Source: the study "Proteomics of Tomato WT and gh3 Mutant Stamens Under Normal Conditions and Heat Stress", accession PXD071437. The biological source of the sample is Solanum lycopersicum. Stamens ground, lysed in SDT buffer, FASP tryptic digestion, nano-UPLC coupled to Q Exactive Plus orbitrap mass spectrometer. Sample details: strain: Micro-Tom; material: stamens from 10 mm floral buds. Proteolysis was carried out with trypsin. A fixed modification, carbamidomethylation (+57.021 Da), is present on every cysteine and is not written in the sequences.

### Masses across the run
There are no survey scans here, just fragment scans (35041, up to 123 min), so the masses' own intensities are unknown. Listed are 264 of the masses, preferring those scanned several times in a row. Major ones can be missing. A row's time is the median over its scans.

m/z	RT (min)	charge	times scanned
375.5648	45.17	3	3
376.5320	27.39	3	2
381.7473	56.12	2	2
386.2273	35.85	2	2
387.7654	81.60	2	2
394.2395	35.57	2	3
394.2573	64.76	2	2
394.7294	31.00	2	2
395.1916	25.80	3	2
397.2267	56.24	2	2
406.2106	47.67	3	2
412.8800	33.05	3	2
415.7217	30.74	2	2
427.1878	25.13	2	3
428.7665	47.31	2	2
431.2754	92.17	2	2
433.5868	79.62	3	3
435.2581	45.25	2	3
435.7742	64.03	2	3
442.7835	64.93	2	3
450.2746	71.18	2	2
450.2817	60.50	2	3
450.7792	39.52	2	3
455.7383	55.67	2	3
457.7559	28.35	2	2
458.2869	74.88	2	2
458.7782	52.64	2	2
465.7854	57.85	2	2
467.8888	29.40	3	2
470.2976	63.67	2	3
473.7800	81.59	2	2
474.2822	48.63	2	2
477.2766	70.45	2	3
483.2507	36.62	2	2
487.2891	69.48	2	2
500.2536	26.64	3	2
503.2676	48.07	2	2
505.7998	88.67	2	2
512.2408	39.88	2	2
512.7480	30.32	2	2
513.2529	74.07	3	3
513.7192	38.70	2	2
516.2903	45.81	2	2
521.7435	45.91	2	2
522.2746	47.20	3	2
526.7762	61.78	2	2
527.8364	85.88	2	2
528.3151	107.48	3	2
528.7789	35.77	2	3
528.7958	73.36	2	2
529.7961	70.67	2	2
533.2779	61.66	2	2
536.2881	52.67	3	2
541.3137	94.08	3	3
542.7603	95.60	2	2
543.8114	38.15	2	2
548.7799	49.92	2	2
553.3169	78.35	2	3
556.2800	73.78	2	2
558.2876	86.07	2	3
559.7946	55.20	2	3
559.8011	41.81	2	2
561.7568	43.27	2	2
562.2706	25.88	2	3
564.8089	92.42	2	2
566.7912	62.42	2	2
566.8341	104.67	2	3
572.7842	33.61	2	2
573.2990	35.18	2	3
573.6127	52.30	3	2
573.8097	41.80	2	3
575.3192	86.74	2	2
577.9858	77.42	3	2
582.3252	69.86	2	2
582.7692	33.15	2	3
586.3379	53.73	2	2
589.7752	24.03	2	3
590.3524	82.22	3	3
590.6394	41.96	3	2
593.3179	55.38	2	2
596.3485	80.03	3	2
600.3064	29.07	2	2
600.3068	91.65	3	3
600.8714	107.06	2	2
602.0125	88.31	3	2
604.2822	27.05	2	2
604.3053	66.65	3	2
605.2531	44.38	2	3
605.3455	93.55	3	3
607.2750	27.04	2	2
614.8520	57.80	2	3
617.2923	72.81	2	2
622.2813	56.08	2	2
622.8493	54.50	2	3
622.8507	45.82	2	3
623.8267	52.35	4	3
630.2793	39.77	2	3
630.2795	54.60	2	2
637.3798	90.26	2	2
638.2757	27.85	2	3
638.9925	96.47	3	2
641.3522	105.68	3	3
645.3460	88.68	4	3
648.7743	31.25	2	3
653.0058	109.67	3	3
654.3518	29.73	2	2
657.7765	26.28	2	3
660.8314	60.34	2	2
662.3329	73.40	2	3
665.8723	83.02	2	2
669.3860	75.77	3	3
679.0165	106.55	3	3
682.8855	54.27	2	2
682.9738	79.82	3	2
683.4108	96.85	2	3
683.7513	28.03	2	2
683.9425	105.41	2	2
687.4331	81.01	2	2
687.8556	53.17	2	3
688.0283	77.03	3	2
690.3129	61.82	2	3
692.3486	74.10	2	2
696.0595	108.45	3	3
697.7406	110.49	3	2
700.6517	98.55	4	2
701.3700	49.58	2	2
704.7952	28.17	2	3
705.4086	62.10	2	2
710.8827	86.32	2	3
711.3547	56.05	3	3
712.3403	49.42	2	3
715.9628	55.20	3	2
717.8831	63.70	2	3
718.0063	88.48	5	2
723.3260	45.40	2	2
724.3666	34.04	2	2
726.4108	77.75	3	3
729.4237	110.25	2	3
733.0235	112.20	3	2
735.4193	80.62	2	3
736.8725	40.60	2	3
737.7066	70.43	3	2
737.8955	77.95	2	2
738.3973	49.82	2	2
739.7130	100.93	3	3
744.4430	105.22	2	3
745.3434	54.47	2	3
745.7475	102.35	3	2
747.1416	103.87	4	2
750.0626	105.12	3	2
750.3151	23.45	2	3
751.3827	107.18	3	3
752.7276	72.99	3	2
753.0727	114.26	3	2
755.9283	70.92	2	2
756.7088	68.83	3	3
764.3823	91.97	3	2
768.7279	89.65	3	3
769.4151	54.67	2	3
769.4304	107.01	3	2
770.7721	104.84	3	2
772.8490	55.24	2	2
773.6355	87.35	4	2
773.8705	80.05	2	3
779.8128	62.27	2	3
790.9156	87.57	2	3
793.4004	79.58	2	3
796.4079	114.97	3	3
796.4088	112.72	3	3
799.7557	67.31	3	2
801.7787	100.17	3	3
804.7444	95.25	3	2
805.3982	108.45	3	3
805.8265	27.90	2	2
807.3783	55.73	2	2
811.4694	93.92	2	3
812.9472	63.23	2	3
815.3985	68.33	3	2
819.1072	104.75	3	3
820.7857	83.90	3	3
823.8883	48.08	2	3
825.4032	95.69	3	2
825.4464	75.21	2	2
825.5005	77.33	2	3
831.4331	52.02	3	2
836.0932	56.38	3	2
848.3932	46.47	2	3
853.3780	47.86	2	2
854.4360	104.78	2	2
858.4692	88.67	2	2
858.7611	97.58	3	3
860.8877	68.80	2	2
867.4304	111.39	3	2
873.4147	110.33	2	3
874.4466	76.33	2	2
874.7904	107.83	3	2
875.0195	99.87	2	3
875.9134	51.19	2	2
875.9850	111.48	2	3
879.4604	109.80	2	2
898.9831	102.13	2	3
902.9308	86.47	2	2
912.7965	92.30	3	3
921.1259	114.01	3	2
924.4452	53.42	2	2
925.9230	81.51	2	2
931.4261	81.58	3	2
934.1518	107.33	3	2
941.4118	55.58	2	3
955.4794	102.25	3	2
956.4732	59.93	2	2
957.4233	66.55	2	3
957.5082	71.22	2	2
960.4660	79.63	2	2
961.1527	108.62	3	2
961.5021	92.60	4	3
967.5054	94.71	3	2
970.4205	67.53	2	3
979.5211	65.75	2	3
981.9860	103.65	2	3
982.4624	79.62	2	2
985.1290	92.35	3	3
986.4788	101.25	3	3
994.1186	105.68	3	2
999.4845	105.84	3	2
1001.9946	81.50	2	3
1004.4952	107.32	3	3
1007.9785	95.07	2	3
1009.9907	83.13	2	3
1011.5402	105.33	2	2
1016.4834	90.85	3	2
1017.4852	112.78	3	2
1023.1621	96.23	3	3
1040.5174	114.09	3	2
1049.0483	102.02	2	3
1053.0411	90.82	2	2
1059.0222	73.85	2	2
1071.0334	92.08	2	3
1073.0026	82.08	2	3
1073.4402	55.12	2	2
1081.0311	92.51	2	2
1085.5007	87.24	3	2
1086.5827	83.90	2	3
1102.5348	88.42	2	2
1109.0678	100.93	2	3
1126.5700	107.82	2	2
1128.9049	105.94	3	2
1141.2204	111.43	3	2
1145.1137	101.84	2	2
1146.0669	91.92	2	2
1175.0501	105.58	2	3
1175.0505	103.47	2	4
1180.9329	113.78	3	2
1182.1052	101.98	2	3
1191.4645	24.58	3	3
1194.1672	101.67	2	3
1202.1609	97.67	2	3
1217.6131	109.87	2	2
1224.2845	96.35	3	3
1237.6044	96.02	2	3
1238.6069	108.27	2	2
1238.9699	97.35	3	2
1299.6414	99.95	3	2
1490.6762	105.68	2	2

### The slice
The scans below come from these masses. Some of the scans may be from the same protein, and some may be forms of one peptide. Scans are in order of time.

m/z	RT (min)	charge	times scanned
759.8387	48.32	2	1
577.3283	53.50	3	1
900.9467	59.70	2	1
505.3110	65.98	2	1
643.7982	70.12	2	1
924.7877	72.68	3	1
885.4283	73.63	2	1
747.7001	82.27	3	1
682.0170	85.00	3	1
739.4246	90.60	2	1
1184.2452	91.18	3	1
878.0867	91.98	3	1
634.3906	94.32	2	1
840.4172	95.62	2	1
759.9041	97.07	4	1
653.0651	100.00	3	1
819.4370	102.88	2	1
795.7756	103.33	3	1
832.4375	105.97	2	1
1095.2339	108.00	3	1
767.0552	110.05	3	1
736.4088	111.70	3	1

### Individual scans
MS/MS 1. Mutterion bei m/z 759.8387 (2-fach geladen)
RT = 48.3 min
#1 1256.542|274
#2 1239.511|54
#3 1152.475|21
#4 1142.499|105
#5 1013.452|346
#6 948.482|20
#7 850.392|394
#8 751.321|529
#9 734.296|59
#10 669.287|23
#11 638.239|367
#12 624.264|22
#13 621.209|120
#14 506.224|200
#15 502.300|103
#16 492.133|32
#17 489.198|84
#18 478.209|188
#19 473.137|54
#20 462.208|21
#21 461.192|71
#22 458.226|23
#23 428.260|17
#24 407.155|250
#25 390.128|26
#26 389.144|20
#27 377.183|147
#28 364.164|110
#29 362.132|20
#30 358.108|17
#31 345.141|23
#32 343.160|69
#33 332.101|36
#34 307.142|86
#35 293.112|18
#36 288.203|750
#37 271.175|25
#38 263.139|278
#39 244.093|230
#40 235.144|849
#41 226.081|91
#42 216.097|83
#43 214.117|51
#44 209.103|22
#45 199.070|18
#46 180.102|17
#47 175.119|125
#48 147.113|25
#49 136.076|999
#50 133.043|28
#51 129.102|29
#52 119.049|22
Assigned peaks: 147.113 = y1 | 307.142 = y2 | 364.164 = y3 | 478.209 = y4 | 638.239 = y5 | 751.321 = y6 | 850.392 = y7 | 1013.452 = y8 | 1142.499 = y9 | 1256.542 = y10 | 263.139 = b2 | 377.183 = b3 | 506.224 = b4 | 669.287 = b5 | 129.102 = y1-H2O | 621.209 = y5-NH3 | 734.296 = y6-NH3 | 1239.511 = y10-NH3 | 489.198 = b4-NH3 | 235.144 = a2 | 214.117 = VN internal | 216.097 = NE-CO internal | 226.081 = NE-H2O internal | 244.093 = NE internal | 293.112 = EY internal | 332.101 = CNG internal | 343.160 = VNE internal | 389.144 = NEY-H2O internal | 407.155 = NEY internal | 492.133 = CNGC internal | 133.043 = immonium C(cam) | 136.076 = immonium Y
Rank 1: YVNEYVICNGCK
Confidence in the match: 99%
Could also be: none found
Protein: Eukaryotic translation initiation factor 2 subunit beta (A0A3Q7H226)

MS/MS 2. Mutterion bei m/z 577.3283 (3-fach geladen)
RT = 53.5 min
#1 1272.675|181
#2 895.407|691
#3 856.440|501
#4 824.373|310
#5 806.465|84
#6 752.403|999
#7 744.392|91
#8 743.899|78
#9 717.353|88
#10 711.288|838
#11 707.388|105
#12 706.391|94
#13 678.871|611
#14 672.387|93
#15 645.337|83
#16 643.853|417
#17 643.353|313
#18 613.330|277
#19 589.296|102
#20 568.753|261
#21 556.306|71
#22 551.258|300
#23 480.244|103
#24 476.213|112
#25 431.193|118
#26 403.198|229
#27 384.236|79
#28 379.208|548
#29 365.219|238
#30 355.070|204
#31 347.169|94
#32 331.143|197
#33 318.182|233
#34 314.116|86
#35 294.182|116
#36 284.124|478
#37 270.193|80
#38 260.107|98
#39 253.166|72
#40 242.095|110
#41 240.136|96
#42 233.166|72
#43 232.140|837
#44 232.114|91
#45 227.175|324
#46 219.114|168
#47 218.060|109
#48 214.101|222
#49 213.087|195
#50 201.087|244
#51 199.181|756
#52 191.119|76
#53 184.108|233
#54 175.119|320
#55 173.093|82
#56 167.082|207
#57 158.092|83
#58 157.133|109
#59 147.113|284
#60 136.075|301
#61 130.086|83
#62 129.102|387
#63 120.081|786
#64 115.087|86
Assigned peaks: no ion series assigned
Rank 1: none found
Seems to contain ions of: QMAICGDFGR (2+), giving 175.119 = y1 | 232.140 = y2 | 260.107 = b2 | 331.143 = b3 | 379.208 = y3 | 551.258 = y5 | 711.288 = y6 | 824.373 = y7 | 895.407 = y8

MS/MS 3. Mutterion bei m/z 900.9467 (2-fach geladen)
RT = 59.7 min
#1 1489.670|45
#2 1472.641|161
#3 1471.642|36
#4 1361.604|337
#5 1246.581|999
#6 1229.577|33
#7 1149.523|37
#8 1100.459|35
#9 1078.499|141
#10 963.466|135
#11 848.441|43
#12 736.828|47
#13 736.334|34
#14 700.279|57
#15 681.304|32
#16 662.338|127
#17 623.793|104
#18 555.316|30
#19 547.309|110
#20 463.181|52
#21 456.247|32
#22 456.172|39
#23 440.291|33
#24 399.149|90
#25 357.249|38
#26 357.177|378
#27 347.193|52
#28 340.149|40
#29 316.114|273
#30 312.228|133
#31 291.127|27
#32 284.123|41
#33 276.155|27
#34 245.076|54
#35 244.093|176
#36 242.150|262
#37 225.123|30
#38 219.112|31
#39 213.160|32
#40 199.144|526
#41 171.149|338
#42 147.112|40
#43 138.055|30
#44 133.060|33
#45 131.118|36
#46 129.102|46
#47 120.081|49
Assigned peaks: 147.112 = y1 | 276.155 = y2 | 347.193 = y3 | 547.309 = y5 | 662.338 = y6 | 848.441 = y8 | 963.466 = y9 | 1078.499 = y10 | 1149.523 = y11 | 1246.581 = y12 | 623.793 = y12^2+ | 1361.604 = y13 | 681.304 = y13^2+ | 1489.670 = y14 | 199.144 = b2 | 312.228 = b3 | 440.291 = b4 | 555.316 = b5 | 129.102 = y1-H2O | 1471.642 = y14-H2O | 1472.641 = y14-NH3 | 736.334 = y14-H2O^2+ | 736.828 = y14-NH3^2+ | 171.149 = a2 | 213.160 = VI internal | 242.150 = IQ internal | 244.093 = QD internal | 284.123 = DPA internal | 357.177 = IQD internal | 399.149 = DPAD internal | 456.247 = VIQD internal
Rank 1: VVIQDPADDSVDSLAEK
Confidence in the match: 99%
Could also be: none found
Protein: Eukaryotic translation initiation factor 2 subunit beta (A0A3Q7H226)

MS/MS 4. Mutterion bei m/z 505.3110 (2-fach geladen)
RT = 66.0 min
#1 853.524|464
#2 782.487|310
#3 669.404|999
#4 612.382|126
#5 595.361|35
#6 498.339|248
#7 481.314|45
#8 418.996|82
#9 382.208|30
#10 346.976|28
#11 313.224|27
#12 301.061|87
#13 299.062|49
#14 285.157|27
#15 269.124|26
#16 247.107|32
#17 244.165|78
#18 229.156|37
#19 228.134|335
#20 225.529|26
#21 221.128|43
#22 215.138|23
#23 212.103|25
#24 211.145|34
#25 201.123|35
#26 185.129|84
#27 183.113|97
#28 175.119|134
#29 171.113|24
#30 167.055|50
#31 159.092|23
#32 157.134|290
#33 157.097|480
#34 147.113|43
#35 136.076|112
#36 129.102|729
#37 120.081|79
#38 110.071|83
Assigned peaks: 175.119 = y1 | 498.339 = y4 | 612.382 = y5 | 669.404 = y6 | 782.487 = y7 | 853.524 = y8 | 157.097 = b2 | 228.134 = b3 | 481.314 = y4-NH3 | 595.361 = y5-NH3 | 129.102 = a2 | 157.134 = AI-CO internal | 171.113 = VA internal | 185.129 = AI internal | 211.145 = PL internal | 212.103 = NP internal | 269.124 = GNP internal | 285.157 = IGN internal | 382.208 = IGNP internal
Rank 1: GVAIGNPLLR
Confidence in the match: 99%
Could also be: none found
Protein: Carboxypeptidase (LOC101262410, A0A3Q7G736)

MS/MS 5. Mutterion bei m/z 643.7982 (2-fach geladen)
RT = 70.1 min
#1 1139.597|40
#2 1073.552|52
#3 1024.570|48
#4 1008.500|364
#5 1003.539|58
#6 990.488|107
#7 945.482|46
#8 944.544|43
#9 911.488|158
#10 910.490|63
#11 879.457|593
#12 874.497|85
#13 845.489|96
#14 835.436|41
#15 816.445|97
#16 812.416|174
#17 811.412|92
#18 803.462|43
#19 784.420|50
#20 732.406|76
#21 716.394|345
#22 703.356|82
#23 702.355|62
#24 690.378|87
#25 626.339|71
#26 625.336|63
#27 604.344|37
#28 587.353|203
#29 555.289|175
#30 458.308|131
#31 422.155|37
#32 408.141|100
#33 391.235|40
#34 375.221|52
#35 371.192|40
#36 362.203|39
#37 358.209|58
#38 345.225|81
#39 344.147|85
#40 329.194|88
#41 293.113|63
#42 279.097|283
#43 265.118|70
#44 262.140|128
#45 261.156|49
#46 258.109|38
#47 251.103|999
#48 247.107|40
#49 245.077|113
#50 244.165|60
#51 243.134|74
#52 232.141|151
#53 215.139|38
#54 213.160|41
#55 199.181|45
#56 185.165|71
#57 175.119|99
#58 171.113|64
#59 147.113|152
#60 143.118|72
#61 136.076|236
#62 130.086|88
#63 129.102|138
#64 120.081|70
Assigned peaks: 175.119 = y1 | 232.141 = y2 | 345.225 = y3 | 458.308 = y4 | 587.353 = y5 | 716.394 = y6 | 879.457 = y7 | 1008.500 = y8 | 279.097 = b2 | 408.141 = b3 | 990.488 = y8-H2O | 251.103 = a2 | 143.118 = LG-CO internal | 171.113 = LG internal | 215.139 = EL-CO internal | 243.134 = EL internal | 265.118 = YE-CO internal | 293.113 = YE internal | 422.155 = EYE internal | 136.076 = immonium Y
Rank 1: DYEYEELLGR
Confidence in the match: 99%
Could also be: none found
Protein: Eukaryotic translation initiation factor 2 subunit beta (A0A3Q7H226)

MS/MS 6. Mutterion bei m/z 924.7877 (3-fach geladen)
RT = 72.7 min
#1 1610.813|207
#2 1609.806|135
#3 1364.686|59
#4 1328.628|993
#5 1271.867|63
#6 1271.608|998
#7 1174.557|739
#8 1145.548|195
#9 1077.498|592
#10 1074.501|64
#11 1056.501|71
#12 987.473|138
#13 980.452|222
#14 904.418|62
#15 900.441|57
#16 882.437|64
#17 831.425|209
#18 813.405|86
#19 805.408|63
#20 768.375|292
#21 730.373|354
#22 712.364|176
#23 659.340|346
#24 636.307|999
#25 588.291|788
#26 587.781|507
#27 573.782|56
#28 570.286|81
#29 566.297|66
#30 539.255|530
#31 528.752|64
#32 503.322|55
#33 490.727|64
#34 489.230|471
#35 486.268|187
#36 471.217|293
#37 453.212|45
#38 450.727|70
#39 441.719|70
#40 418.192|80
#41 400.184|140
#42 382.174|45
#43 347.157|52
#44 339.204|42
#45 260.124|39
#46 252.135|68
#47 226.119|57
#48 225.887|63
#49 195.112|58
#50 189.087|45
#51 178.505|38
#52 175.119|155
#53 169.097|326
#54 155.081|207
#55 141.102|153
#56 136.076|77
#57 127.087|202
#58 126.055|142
Assigned peaks: no ion series assigned
Rank 1: unassigned

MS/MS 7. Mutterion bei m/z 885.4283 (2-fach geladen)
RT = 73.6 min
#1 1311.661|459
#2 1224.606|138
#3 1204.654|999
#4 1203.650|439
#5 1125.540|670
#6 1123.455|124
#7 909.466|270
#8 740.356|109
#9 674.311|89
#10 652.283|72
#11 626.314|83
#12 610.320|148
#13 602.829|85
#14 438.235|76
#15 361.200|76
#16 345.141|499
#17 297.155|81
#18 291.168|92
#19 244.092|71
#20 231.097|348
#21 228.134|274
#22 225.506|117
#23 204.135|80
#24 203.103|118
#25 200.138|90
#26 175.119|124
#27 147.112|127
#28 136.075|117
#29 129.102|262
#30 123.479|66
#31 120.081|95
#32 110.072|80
Assigned peaks: 147.112 = y1 | 204.135 = y2 | 291.168 = y3 | 438.235 = y4 | 610.320 = y6 | 909.466 = y9 | 1125.540 = y11 | 1224.606 = y12 | 1311.661 = y13 | 231.097 = b2 | 345.141 = b3 | 129.102 = y1-H2O | 626.314 = b6-H2O | 203.103 = a2 | 200.138 = NL-CO internal | 228.134 = NL internal | 244.092 = EN internal | 120.081 = immonium F
Rank 1: TENLSVSEGLEATFSGK via the M+1 peak
Confidence in the match: 90%
Could also be: none found
Protein: Eukaryotic translation initiation factor 2 subunit beta (A0A3Q7H226)

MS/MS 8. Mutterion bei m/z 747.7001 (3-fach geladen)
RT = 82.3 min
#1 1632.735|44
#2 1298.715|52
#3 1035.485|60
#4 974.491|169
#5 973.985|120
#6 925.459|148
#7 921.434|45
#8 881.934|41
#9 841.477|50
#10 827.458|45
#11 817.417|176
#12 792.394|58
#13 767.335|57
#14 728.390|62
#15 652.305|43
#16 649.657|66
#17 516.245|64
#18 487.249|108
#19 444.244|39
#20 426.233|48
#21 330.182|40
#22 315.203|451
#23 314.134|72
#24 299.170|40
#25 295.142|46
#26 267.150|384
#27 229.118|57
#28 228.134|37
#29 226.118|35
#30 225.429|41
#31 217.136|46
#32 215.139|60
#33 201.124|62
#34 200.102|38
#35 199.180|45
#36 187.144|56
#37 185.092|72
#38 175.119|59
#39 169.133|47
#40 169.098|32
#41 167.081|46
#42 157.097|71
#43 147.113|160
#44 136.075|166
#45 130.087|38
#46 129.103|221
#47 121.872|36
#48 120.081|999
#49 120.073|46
Assigned peaks: 147.113 = y1 | 315.203 = y3 | 444.244 = y4 | 728.390 = y7 | 841.477 = y8 | 1298.715 = y12 | 817.417 = y15^2+ | 881.934 = y16^2+ | 925.459 = y17^2+ | 973.985 = y18^2+ | 649.657 = y18^3+ | 295.142 = b2 | 129.103 = y1-H2O | 130.087 = y1-NH3 | 201.124 = y2-NH3 | 426.233 = y4-H2O | 299.170 = y6-NH3^2+ | 267.150 = a2 | 157.097 = PS-CO internal | 167.081 = PS-H2O internal | 169.098 = PA internal | 185.092 = PS internal | 228.134 = IN internal | 229.118 = VE internal | 314.134 = PSE internal | 120.081 = immonium F | 974.491 = y18^2+ iso1
Rank 1: FFPSEFGMDVDKINAVEPAK
Confidence in the match: 99%
Could also be: none found
Protein: NmrA-like domain-containing protein (LOC101264213, A0A3Q7G7I0)

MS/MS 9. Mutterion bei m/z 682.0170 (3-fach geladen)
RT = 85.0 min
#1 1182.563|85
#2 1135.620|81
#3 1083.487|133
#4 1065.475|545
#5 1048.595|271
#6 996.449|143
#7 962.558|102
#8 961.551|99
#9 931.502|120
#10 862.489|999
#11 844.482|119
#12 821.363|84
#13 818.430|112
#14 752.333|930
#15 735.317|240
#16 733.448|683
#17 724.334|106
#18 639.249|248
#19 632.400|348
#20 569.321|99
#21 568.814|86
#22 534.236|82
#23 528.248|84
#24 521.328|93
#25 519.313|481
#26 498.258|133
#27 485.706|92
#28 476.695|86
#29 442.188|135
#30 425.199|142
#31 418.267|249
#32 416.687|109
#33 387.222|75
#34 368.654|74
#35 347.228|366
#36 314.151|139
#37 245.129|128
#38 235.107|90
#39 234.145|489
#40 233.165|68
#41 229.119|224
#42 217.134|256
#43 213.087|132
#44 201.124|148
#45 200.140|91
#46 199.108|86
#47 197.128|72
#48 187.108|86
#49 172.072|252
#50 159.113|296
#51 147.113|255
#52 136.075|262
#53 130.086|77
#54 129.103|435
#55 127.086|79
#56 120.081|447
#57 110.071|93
Assigned peaks: 147.113 = y1 | 234.145 = y2 | 347.228 = y3 | 418.267 = y4 | 519.313 = y5 | 632.400 = y6 | 733.448 = y7 | 862.489 = y8 | 961.551 = y9 | 1048.595 = y10 | 172.072 = b2 | 639.249 = b7 | 752.333 = b8 | 425.199 = b9^2+ | 996.449 = b10 | 1083.487 = b11 | 1182.563 = b12 | 129.103 = y1-H2O | 130.086 = y1-NH3 | 201.124 = y4-NH3^2+ | 844.482 = y8-H2O | 735.317 = b8-NH3 | 416.687 = b9-NH3^2+ | 1065.475 = b11-H2O | 724.334 = a8 | 159.113 = SV-CO internal | 187.108 = SV internal | 217.134 = PF-CO internal | 229.119 = DL internal | 235.107 = FS internal | 245.129 = PF internal | 387.222 = TLTA internal | 110.071 = immonium H | 120.081 = immonium F | 962.558 = y9 iso1
Rank 1: GNAGSHDLPFSVETLTALSK
Confidence in the match: 99%
Could also be: none found
Protein: Cyclin N-terminal domain-containing protein (A0A3Q7FWS2)

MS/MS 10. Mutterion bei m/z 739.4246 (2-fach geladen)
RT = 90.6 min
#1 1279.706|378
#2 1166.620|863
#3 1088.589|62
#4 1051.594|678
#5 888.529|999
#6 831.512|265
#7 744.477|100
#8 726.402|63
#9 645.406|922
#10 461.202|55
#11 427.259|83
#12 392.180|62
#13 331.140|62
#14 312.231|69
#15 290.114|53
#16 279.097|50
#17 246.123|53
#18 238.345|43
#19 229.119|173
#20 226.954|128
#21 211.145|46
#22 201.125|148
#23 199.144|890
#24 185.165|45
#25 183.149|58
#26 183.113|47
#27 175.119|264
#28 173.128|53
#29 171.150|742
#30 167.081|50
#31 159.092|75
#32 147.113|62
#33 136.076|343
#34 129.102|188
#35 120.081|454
Assigned peaks: 175.119 = y1 | 645.406 = y5 | 744.477 = y6 | 831.512 = y7 | 888.529 = y8 | 1051.594 = y9 | 1166.620 = y10 | 1279.706 = y11 | 199.144 = b2 | 312.231 = b3 | 427.259 = b4 | 171.150 = a2 | 183.149 = PI-CO internal | 201.125 = ID-CO internal | 211.145 = PI internal | 229.119 = ID internal | 279.097 = DY internal | 392.180 = IDY internal | 120.081 = immonium F | 136.076 = immonium Y
Rank 1: VVIDYGSVPIFIR
Confidence in the match: 99%
Could also be: none found
Protein: Importin subunit alpha (O22478)

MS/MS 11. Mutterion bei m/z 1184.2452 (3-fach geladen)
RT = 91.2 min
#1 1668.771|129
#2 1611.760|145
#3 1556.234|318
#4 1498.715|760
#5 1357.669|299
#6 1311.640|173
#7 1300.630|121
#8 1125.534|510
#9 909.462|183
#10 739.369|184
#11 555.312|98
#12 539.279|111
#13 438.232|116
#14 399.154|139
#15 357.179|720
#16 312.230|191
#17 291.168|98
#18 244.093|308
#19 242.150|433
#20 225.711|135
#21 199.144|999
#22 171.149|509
Compared with scan 3, this peptide measures about 1749.83 Da heavier. Shared peaks include that scan's b2, b3 and b5. Moved by the same mass, divided by the ion's charge: scan 3's y12^2+ to 1498.715 (y29^2+ here), y13^2+ to 1556.234 (y30^2+ here).
Assigned peaks: 291.168 = y3 | 438.232 = y4 | 539.279 = y5 | 739.369 = y7 | 909.462 = y9 | 1125.534 = y11 | 1311.640 = y13 | 1498.715 = y29^2+ | 1556.234 = y30^2+ | 199.144 = b2 | 312.230 = b3 | 555.312 = b5 | 1611.760 = y31-NH3^2+ | 171.149 = a2 | 242.150 = IQ internal | 244.093 = QD internal | 357.179 = IQD internal | 399.154 = DPAD internal
Rank 1: VVIQDPADDSVDSLAEKTENLSVSEGLEATFSGK
Confidence in the match: 90%
Could also be: none found
Protein: Eukaryotic translation initiation factor 2 subunit beta (A0A3Q7H226)

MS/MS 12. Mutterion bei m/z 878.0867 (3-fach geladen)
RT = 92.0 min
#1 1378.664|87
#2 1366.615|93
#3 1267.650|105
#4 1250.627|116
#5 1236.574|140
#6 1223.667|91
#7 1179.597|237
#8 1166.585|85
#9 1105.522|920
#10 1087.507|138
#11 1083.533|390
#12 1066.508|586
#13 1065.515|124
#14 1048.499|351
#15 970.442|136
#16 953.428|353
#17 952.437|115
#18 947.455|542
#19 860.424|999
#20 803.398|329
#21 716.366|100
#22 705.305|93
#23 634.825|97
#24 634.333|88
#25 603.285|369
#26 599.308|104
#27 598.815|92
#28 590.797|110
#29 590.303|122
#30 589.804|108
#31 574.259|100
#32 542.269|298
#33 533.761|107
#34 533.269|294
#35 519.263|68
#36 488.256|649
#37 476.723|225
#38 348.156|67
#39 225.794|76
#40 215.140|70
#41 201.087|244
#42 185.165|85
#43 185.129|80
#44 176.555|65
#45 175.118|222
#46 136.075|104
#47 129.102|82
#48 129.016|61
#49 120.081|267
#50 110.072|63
Assigned peaks: 175.118 = y1 | 488.256 = y4 | 603.285 = y5 | 716.366 = y6 | 803.398 = y7 | 860.424 = y8 | 947.455 = y9 | 1048.499 = y10 | 1105.522 = y11 | 1236.574 = y12 | 970.442 = b8 | 1083.533 = b9 | 542.269 = b9^2+ | 598.815 = b10^2+ | 1267.650 = b11 | 634.333 = b11^2+ | 1087.507 = y11-H2O | 574.259 = b5-NH3 | 705.305 = b6-NH3 | 952.437 = b8-H2O | 953.428 = b8-NH3 | 476.723 = b8-H2O^2+ | 1065.515 = b9-H2O | 1066.508 = b9-NH3 | 533.269 = b9-H2O^2+ | 533.761 = b9-NH3^2+ | 1179.597 = b10-NH3 | 589.804 = b10-H2O^2+ | 590.303 = b10-NH3^2+ | 1250.627 = b11-NH3 | 1378.664 = b12-H2O | 185.129 = LA internal | 201.087 = AE internal | 110.072 = immonium H | 120.081 = immonium F
Rank 1: QPEHVMTFLLAEMGTSGSLDGQQR
Confidence in the match: 99%
Could also be: none found
Protein: Eukaryotic translation initiation factor 2 subunit beta (A0A3Q7H226)

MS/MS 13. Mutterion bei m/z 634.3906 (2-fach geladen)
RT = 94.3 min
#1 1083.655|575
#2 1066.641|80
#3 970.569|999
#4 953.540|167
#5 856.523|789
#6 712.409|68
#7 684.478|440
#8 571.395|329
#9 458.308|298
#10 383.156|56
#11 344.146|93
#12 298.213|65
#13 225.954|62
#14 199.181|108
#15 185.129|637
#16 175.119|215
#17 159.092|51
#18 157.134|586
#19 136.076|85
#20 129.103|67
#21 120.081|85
Assigned peaks: 175.119 = y1 | 458.308 = y4 | 571.395 = y5 | 684.478 = y6 | 856.523 = y8 | 970.569 = y9 | 1083.655 = y10 | 185.129 = b2 | 298.213 = b3 | 953.540 = y9-NH3 | 157.134 = a2
Rank 1: ALLNGDIIGLIR
Confidence in the match: 99%
Could also be: none found
Protein: Aldehyde dehydrogenase (ALD3H1, A0A3Q7HQE3)

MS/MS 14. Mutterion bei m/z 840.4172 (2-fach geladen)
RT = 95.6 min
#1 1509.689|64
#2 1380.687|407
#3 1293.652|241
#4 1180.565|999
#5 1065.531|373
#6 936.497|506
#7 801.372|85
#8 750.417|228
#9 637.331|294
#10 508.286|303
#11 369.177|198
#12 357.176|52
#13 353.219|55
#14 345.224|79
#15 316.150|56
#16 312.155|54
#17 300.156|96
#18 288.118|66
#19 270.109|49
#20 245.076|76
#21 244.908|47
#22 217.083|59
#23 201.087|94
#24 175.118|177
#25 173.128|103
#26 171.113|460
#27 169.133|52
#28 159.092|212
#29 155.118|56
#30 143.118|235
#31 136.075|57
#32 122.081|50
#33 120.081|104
Assigned peaks: 175.118 = y1 | 345.224 = y3 | 508.286 = y4 | 637.331 = y5 | 750.417 = y6 | 936.497 = y7 | 1065.531 = y8 | 1180.565 = y9 | 1293.652 = y10 | 1380.687 = y11 | 171.113 = b2 | 300.156 = b3 | 369.177 = b4-H2O | 143.118 = a2 | 201.087 = AE internal | 217.083 = ES internal | 245.076 = DE internal | 270.109 = AES-H2O internal | 288.118 = AES internal | 316.150 = SID internal | 136.075 = immonium Y | 159.092 = immonium W
Rank 1: VAESIDEWIEYGLR
Confidence in the match: 99%
Could also be: none found
Protein: Cyclin N-terminal domain-containing protein (A0A3Q7FWS2)

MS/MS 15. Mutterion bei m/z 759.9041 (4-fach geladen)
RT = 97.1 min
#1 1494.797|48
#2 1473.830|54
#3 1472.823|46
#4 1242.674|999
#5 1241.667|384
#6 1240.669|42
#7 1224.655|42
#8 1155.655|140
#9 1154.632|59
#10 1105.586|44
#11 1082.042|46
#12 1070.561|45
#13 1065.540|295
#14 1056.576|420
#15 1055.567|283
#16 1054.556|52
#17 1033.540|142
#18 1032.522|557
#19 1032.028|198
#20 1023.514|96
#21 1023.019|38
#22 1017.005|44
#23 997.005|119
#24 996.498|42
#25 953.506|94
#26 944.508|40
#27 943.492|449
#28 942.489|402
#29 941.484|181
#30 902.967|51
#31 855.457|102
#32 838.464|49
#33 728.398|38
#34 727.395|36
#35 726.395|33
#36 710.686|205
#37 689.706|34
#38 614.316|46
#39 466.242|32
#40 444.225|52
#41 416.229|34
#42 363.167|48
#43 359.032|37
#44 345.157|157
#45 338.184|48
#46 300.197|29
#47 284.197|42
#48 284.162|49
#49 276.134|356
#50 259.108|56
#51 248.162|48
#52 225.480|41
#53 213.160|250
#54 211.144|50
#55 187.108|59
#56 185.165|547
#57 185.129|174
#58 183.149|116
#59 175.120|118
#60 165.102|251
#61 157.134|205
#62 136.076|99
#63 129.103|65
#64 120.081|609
Assigned peaks: no ion series assigned
Rank 1: unidentified

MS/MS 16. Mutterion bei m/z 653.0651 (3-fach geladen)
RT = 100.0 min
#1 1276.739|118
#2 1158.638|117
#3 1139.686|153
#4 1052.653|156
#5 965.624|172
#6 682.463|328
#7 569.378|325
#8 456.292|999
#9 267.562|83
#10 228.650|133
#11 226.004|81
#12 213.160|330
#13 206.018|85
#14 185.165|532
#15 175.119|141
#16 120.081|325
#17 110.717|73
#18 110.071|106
Assigned peaks: 175.119 = y1 | 456.292 = y4 | 228.650 = y4^2+ | 569.378 = y5 | 682.463 = y6 | 965.624 = y9 | 1052.653 = y10 | 1139.686 = y11 | 1276.739 = y12 | 213.160 = b2 | 1158.638 = b11-H2O | 185.165 = a2 | 110.071 = immonium H
Rank 1: LVELLLHSSPSVLIPALR
Confidence in the match: 99%
Could also be: none found
Protein: Importin subunit alpha (O22478)

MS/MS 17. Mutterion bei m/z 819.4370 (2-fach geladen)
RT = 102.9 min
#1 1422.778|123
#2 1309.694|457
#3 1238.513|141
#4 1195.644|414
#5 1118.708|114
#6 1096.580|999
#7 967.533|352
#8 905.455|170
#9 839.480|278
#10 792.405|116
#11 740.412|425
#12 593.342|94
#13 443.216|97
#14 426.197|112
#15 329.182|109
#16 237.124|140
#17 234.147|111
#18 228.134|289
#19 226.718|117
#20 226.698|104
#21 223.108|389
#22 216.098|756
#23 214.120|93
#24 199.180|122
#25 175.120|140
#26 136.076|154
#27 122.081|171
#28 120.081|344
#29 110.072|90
Assigned peaks: 175.120 = y1 | 593.342 = y5 | 740.412 = y6 | 839.480 = y7 | 967.533 = y8 | 1096.580 = y9 | 1195.644 = y10 | 1309.694 = y11 | 1422.778 = y12 | 216.098 = b2 | 329.182 = b3 | 426.197 = b4-NH3 | 214.120 = NV internal | 228.134 = NL internal | 120.081 = immonium F
Rank 1: TNLNVEQVFFSIAR
Confidence in the match: 99%
Could also be: none found
Protein: Ethylene-responsive small GTP-binding protein (ER43, A0A3Q7JQR8)

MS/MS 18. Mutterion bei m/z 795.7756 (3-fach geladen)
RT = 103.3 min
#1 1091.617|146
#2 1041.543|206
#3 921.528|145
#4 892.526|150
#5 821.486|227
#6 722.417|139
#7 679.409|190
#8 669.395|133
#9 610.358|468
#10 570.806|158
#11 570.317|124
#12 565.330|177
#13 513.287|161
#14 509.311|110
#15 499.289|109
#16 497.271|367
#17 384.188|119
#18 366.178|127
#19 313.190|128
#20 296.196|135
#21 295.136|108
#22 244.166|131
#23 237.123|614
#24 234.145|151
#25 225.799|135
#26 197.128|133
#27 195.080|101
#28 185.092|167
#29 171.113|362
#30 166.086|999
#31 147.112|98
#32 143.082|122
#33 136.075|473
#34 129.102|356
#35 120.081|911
Assigned peaks: no ion series assigned
Rank 1: no confident match

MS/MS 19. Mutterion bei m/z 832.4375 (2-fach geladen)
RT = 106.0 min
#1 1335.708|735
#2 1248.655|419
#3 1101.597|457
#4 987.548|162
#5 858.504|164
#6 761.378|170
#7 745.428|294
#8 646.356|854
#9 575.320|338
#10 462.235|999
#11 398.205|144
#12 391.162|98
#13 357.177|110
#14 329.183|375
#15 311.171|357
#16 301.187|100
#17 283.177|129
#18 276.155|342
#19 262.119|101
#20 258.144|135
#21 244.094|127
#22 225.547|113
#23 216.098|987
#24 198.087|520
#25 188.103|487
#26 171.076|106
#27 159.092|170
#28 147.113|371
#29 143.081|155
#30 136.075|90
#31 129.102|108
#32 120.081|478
Assigned peaks: 147.113 = y1 | 276.155 = y2 | 462.235 = y3 | 575.320 = y4 | 646.356 = y5 | 745.428 = y6 | 858.504 = y7 | 987.548 = y8 | 1101.597 = y9 | 1248.655 = y10 | 1335.708 = y11 | 216.098 = b2 | 329.183 = b3 | 129.102 = y1-H2O | 258.144 = y2-H2O | 198.087 = b2-H2O | 311.171 = b3-H2O | 398.205 = b4-H2O | 188.103 = a2 | 301.187 = a3 | 244.094 = NE internal | 262.119 = FN internal | 357.177 = NEL internal | 391.162 = FNE internal | 120.081 = immonium F | 159.092 = immonium W
Rank 1: NTLSFNELVAIWEK
Confidence in the match: 99%
Could also be: none found
Protein: NmrA-like domain-containing protein (LOC101264213, A0A3Q7G7I0)

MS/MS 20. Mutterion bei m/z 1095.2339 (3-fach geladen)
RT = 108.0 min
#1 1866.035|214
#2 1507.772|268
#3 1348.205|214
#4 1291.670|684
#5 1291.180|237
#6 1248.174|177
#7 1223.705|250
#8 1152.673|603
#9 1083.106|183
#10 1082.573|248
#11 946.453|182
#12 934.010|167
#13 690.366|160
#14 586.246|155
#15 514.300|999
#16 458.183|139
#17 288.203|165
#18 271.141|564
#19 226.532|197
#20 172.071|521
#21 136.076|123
Assigned peaks: no ion series assigned
Rank 1: no confident match

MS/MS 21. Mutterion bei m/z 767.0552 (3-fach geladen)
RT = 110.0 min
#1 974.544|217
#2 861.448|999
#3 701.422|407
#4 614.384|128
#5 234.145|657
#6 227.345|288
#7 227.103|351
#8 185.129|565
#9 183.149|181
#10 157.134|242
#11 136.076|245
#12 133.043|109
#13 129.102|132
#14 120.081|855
Assigned peaks: 234.145 = y2 | 614.384 = y6 | 701.422 = y7 | 861.448 = y8 | 974.544 = y9 | 185.129 = b2 | 129.102 = y1-H2O | 157.134 = a2 | 120.081 = immonium F | 133.043 = immonium C(cam) | 136.076 = immonium Y
Rank 1: ALVSSVDDLYDFICSGPLISK
Confidence in the match: 90%
Could also be: none found
Protein: Cyclin N-terminal domain-containing protein (A0A3Q7FWS2)

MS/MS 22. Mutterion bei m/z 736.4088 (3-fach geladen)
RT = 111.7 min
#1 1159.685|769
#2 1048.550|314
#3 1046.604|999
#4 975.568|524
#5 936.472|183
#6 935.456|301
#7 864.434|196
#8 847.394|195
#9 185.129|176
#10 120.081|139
Assigned peaks: 864.434 = y7 | 935.456 = y8 | 1048.550 = y9 | 975.568 = b10 | 1046.604 = b11 | 1159.685 = b12 | 847.394 = y7-NH3 | 185.129 = AL internal | 120.081 = immonium F
Rank 1: DLVLGHGALVALLAQFNEQAK
Confidence in the match: 90%
Could also be: none found
Protein: Importin subunit alpha (O22478)

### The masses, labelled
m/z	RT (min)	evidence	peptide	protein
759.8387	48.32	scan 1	YVNEYVICNGCK	Eukaryotic translation initiation factor 2 subunit beta (A0A3Q7H226)
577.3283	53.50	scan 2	unassigned	-
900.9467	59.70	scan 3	VVIQDPADDSVDSLAEK	Eukaryotic translation initiation factor 2 subunit beta (A0A3Q7H226)
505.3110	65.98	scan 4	GVAIGNPLLR	Carboxypeptidase (A0A3Q7G736)
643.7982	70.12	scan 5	DYEYEELLGR	Eukaryotic translation initiation factor 2 subunit beta (A0A3Q7H226)
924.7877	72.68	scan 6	unassigned	-
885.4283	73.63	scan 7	TENLSVSEGLEATFSGK via the M+1 peak	Eukaryotic translation initiation factor 2 subunit beta (A0A3Q7H226)
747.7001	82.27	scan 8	FFPSEFGMDVDKINAVEPAK	NmrA-like domain-containing protein (A0A3Q7G7I0)
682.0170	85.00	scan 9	GNAGSHDLPFSVETLTALSK	Cyclin N-terminal domain-containing protein (A0A3Q7FWS2)
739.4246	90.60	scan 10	VVIDYGSVPIFIR	Importin subunit alpha (O22478)
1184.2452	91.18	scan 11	VVIQDPADDSVDSLAEKTENLSVSEGLEATFSGK	Eukaryotic translation initiation factor 2 subunit beta (A0A3Q7H226)
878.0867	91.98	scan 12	QPEHVMTFLLAEMGTSGSLDGQQR	Eukaryotic translation initiation factor 2 subunit beta (A0A3Q7H226)
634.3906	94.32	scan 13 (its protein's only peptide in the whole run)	ALLNGDIIGLIR	ALD3H1 (rests on one peptide)
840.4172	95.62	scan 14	VAESIDEWIEYGLR	Cyclin N-terminal domain-containing protein (A0A3Q7FWS2)
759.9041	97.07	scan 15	unassigned	-
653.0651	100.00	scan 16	LVELLLHSSPSVLIPALR	Importin subunit alpha (O22478)
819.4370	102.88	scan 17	TNLNVEQVFFSIAR	ER43
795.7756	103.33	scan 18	unassigned	-
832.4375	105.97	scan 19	NTLSFNELVAIWEK	NmrA-like domain-containing protein (A0A3Q7G7I0)
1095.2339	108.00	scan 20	unassigned	-
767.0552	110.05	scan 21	ALVSSVDDLYDFICSGPLISK	Cyclin N-terminal domain-containing protein (A0A3Q7FWS2)
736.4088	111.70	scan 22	DLVLGHGALVALLAQFNEQAK	Importin subunit alpha (O22478)

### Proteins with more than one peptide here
- Scans 1, 3, 5, 7, 11 and 12: 6 peptides of Eukaryotic translation initiation factor 2 subunit beta (A0A3Q7H226). These scans cover residues 70-103, 152-161, 210-233 and 252-263 of its 307 residues.
- Scans 8 and 19: 2 peptides of NmrA-like domain-containing protein (LOC101264213, A0A3Q7G7I0). These scans cover residues 108-127 and 219-232 of its 308 residues.
- Scans 9, 14 and 21: 3 peptides of Cyclin N-terminal domain-containing protein (A0A3Q7FWS2). These scans cover residues 521-541, 549-562 and 675-694 of its 879 residues.
- Scans 10, 16 and 22: 3 peptides of Importin subunit alpha (O22478). These scans cover residues 154-166, 195-215 and 290-307 of its 527 residues.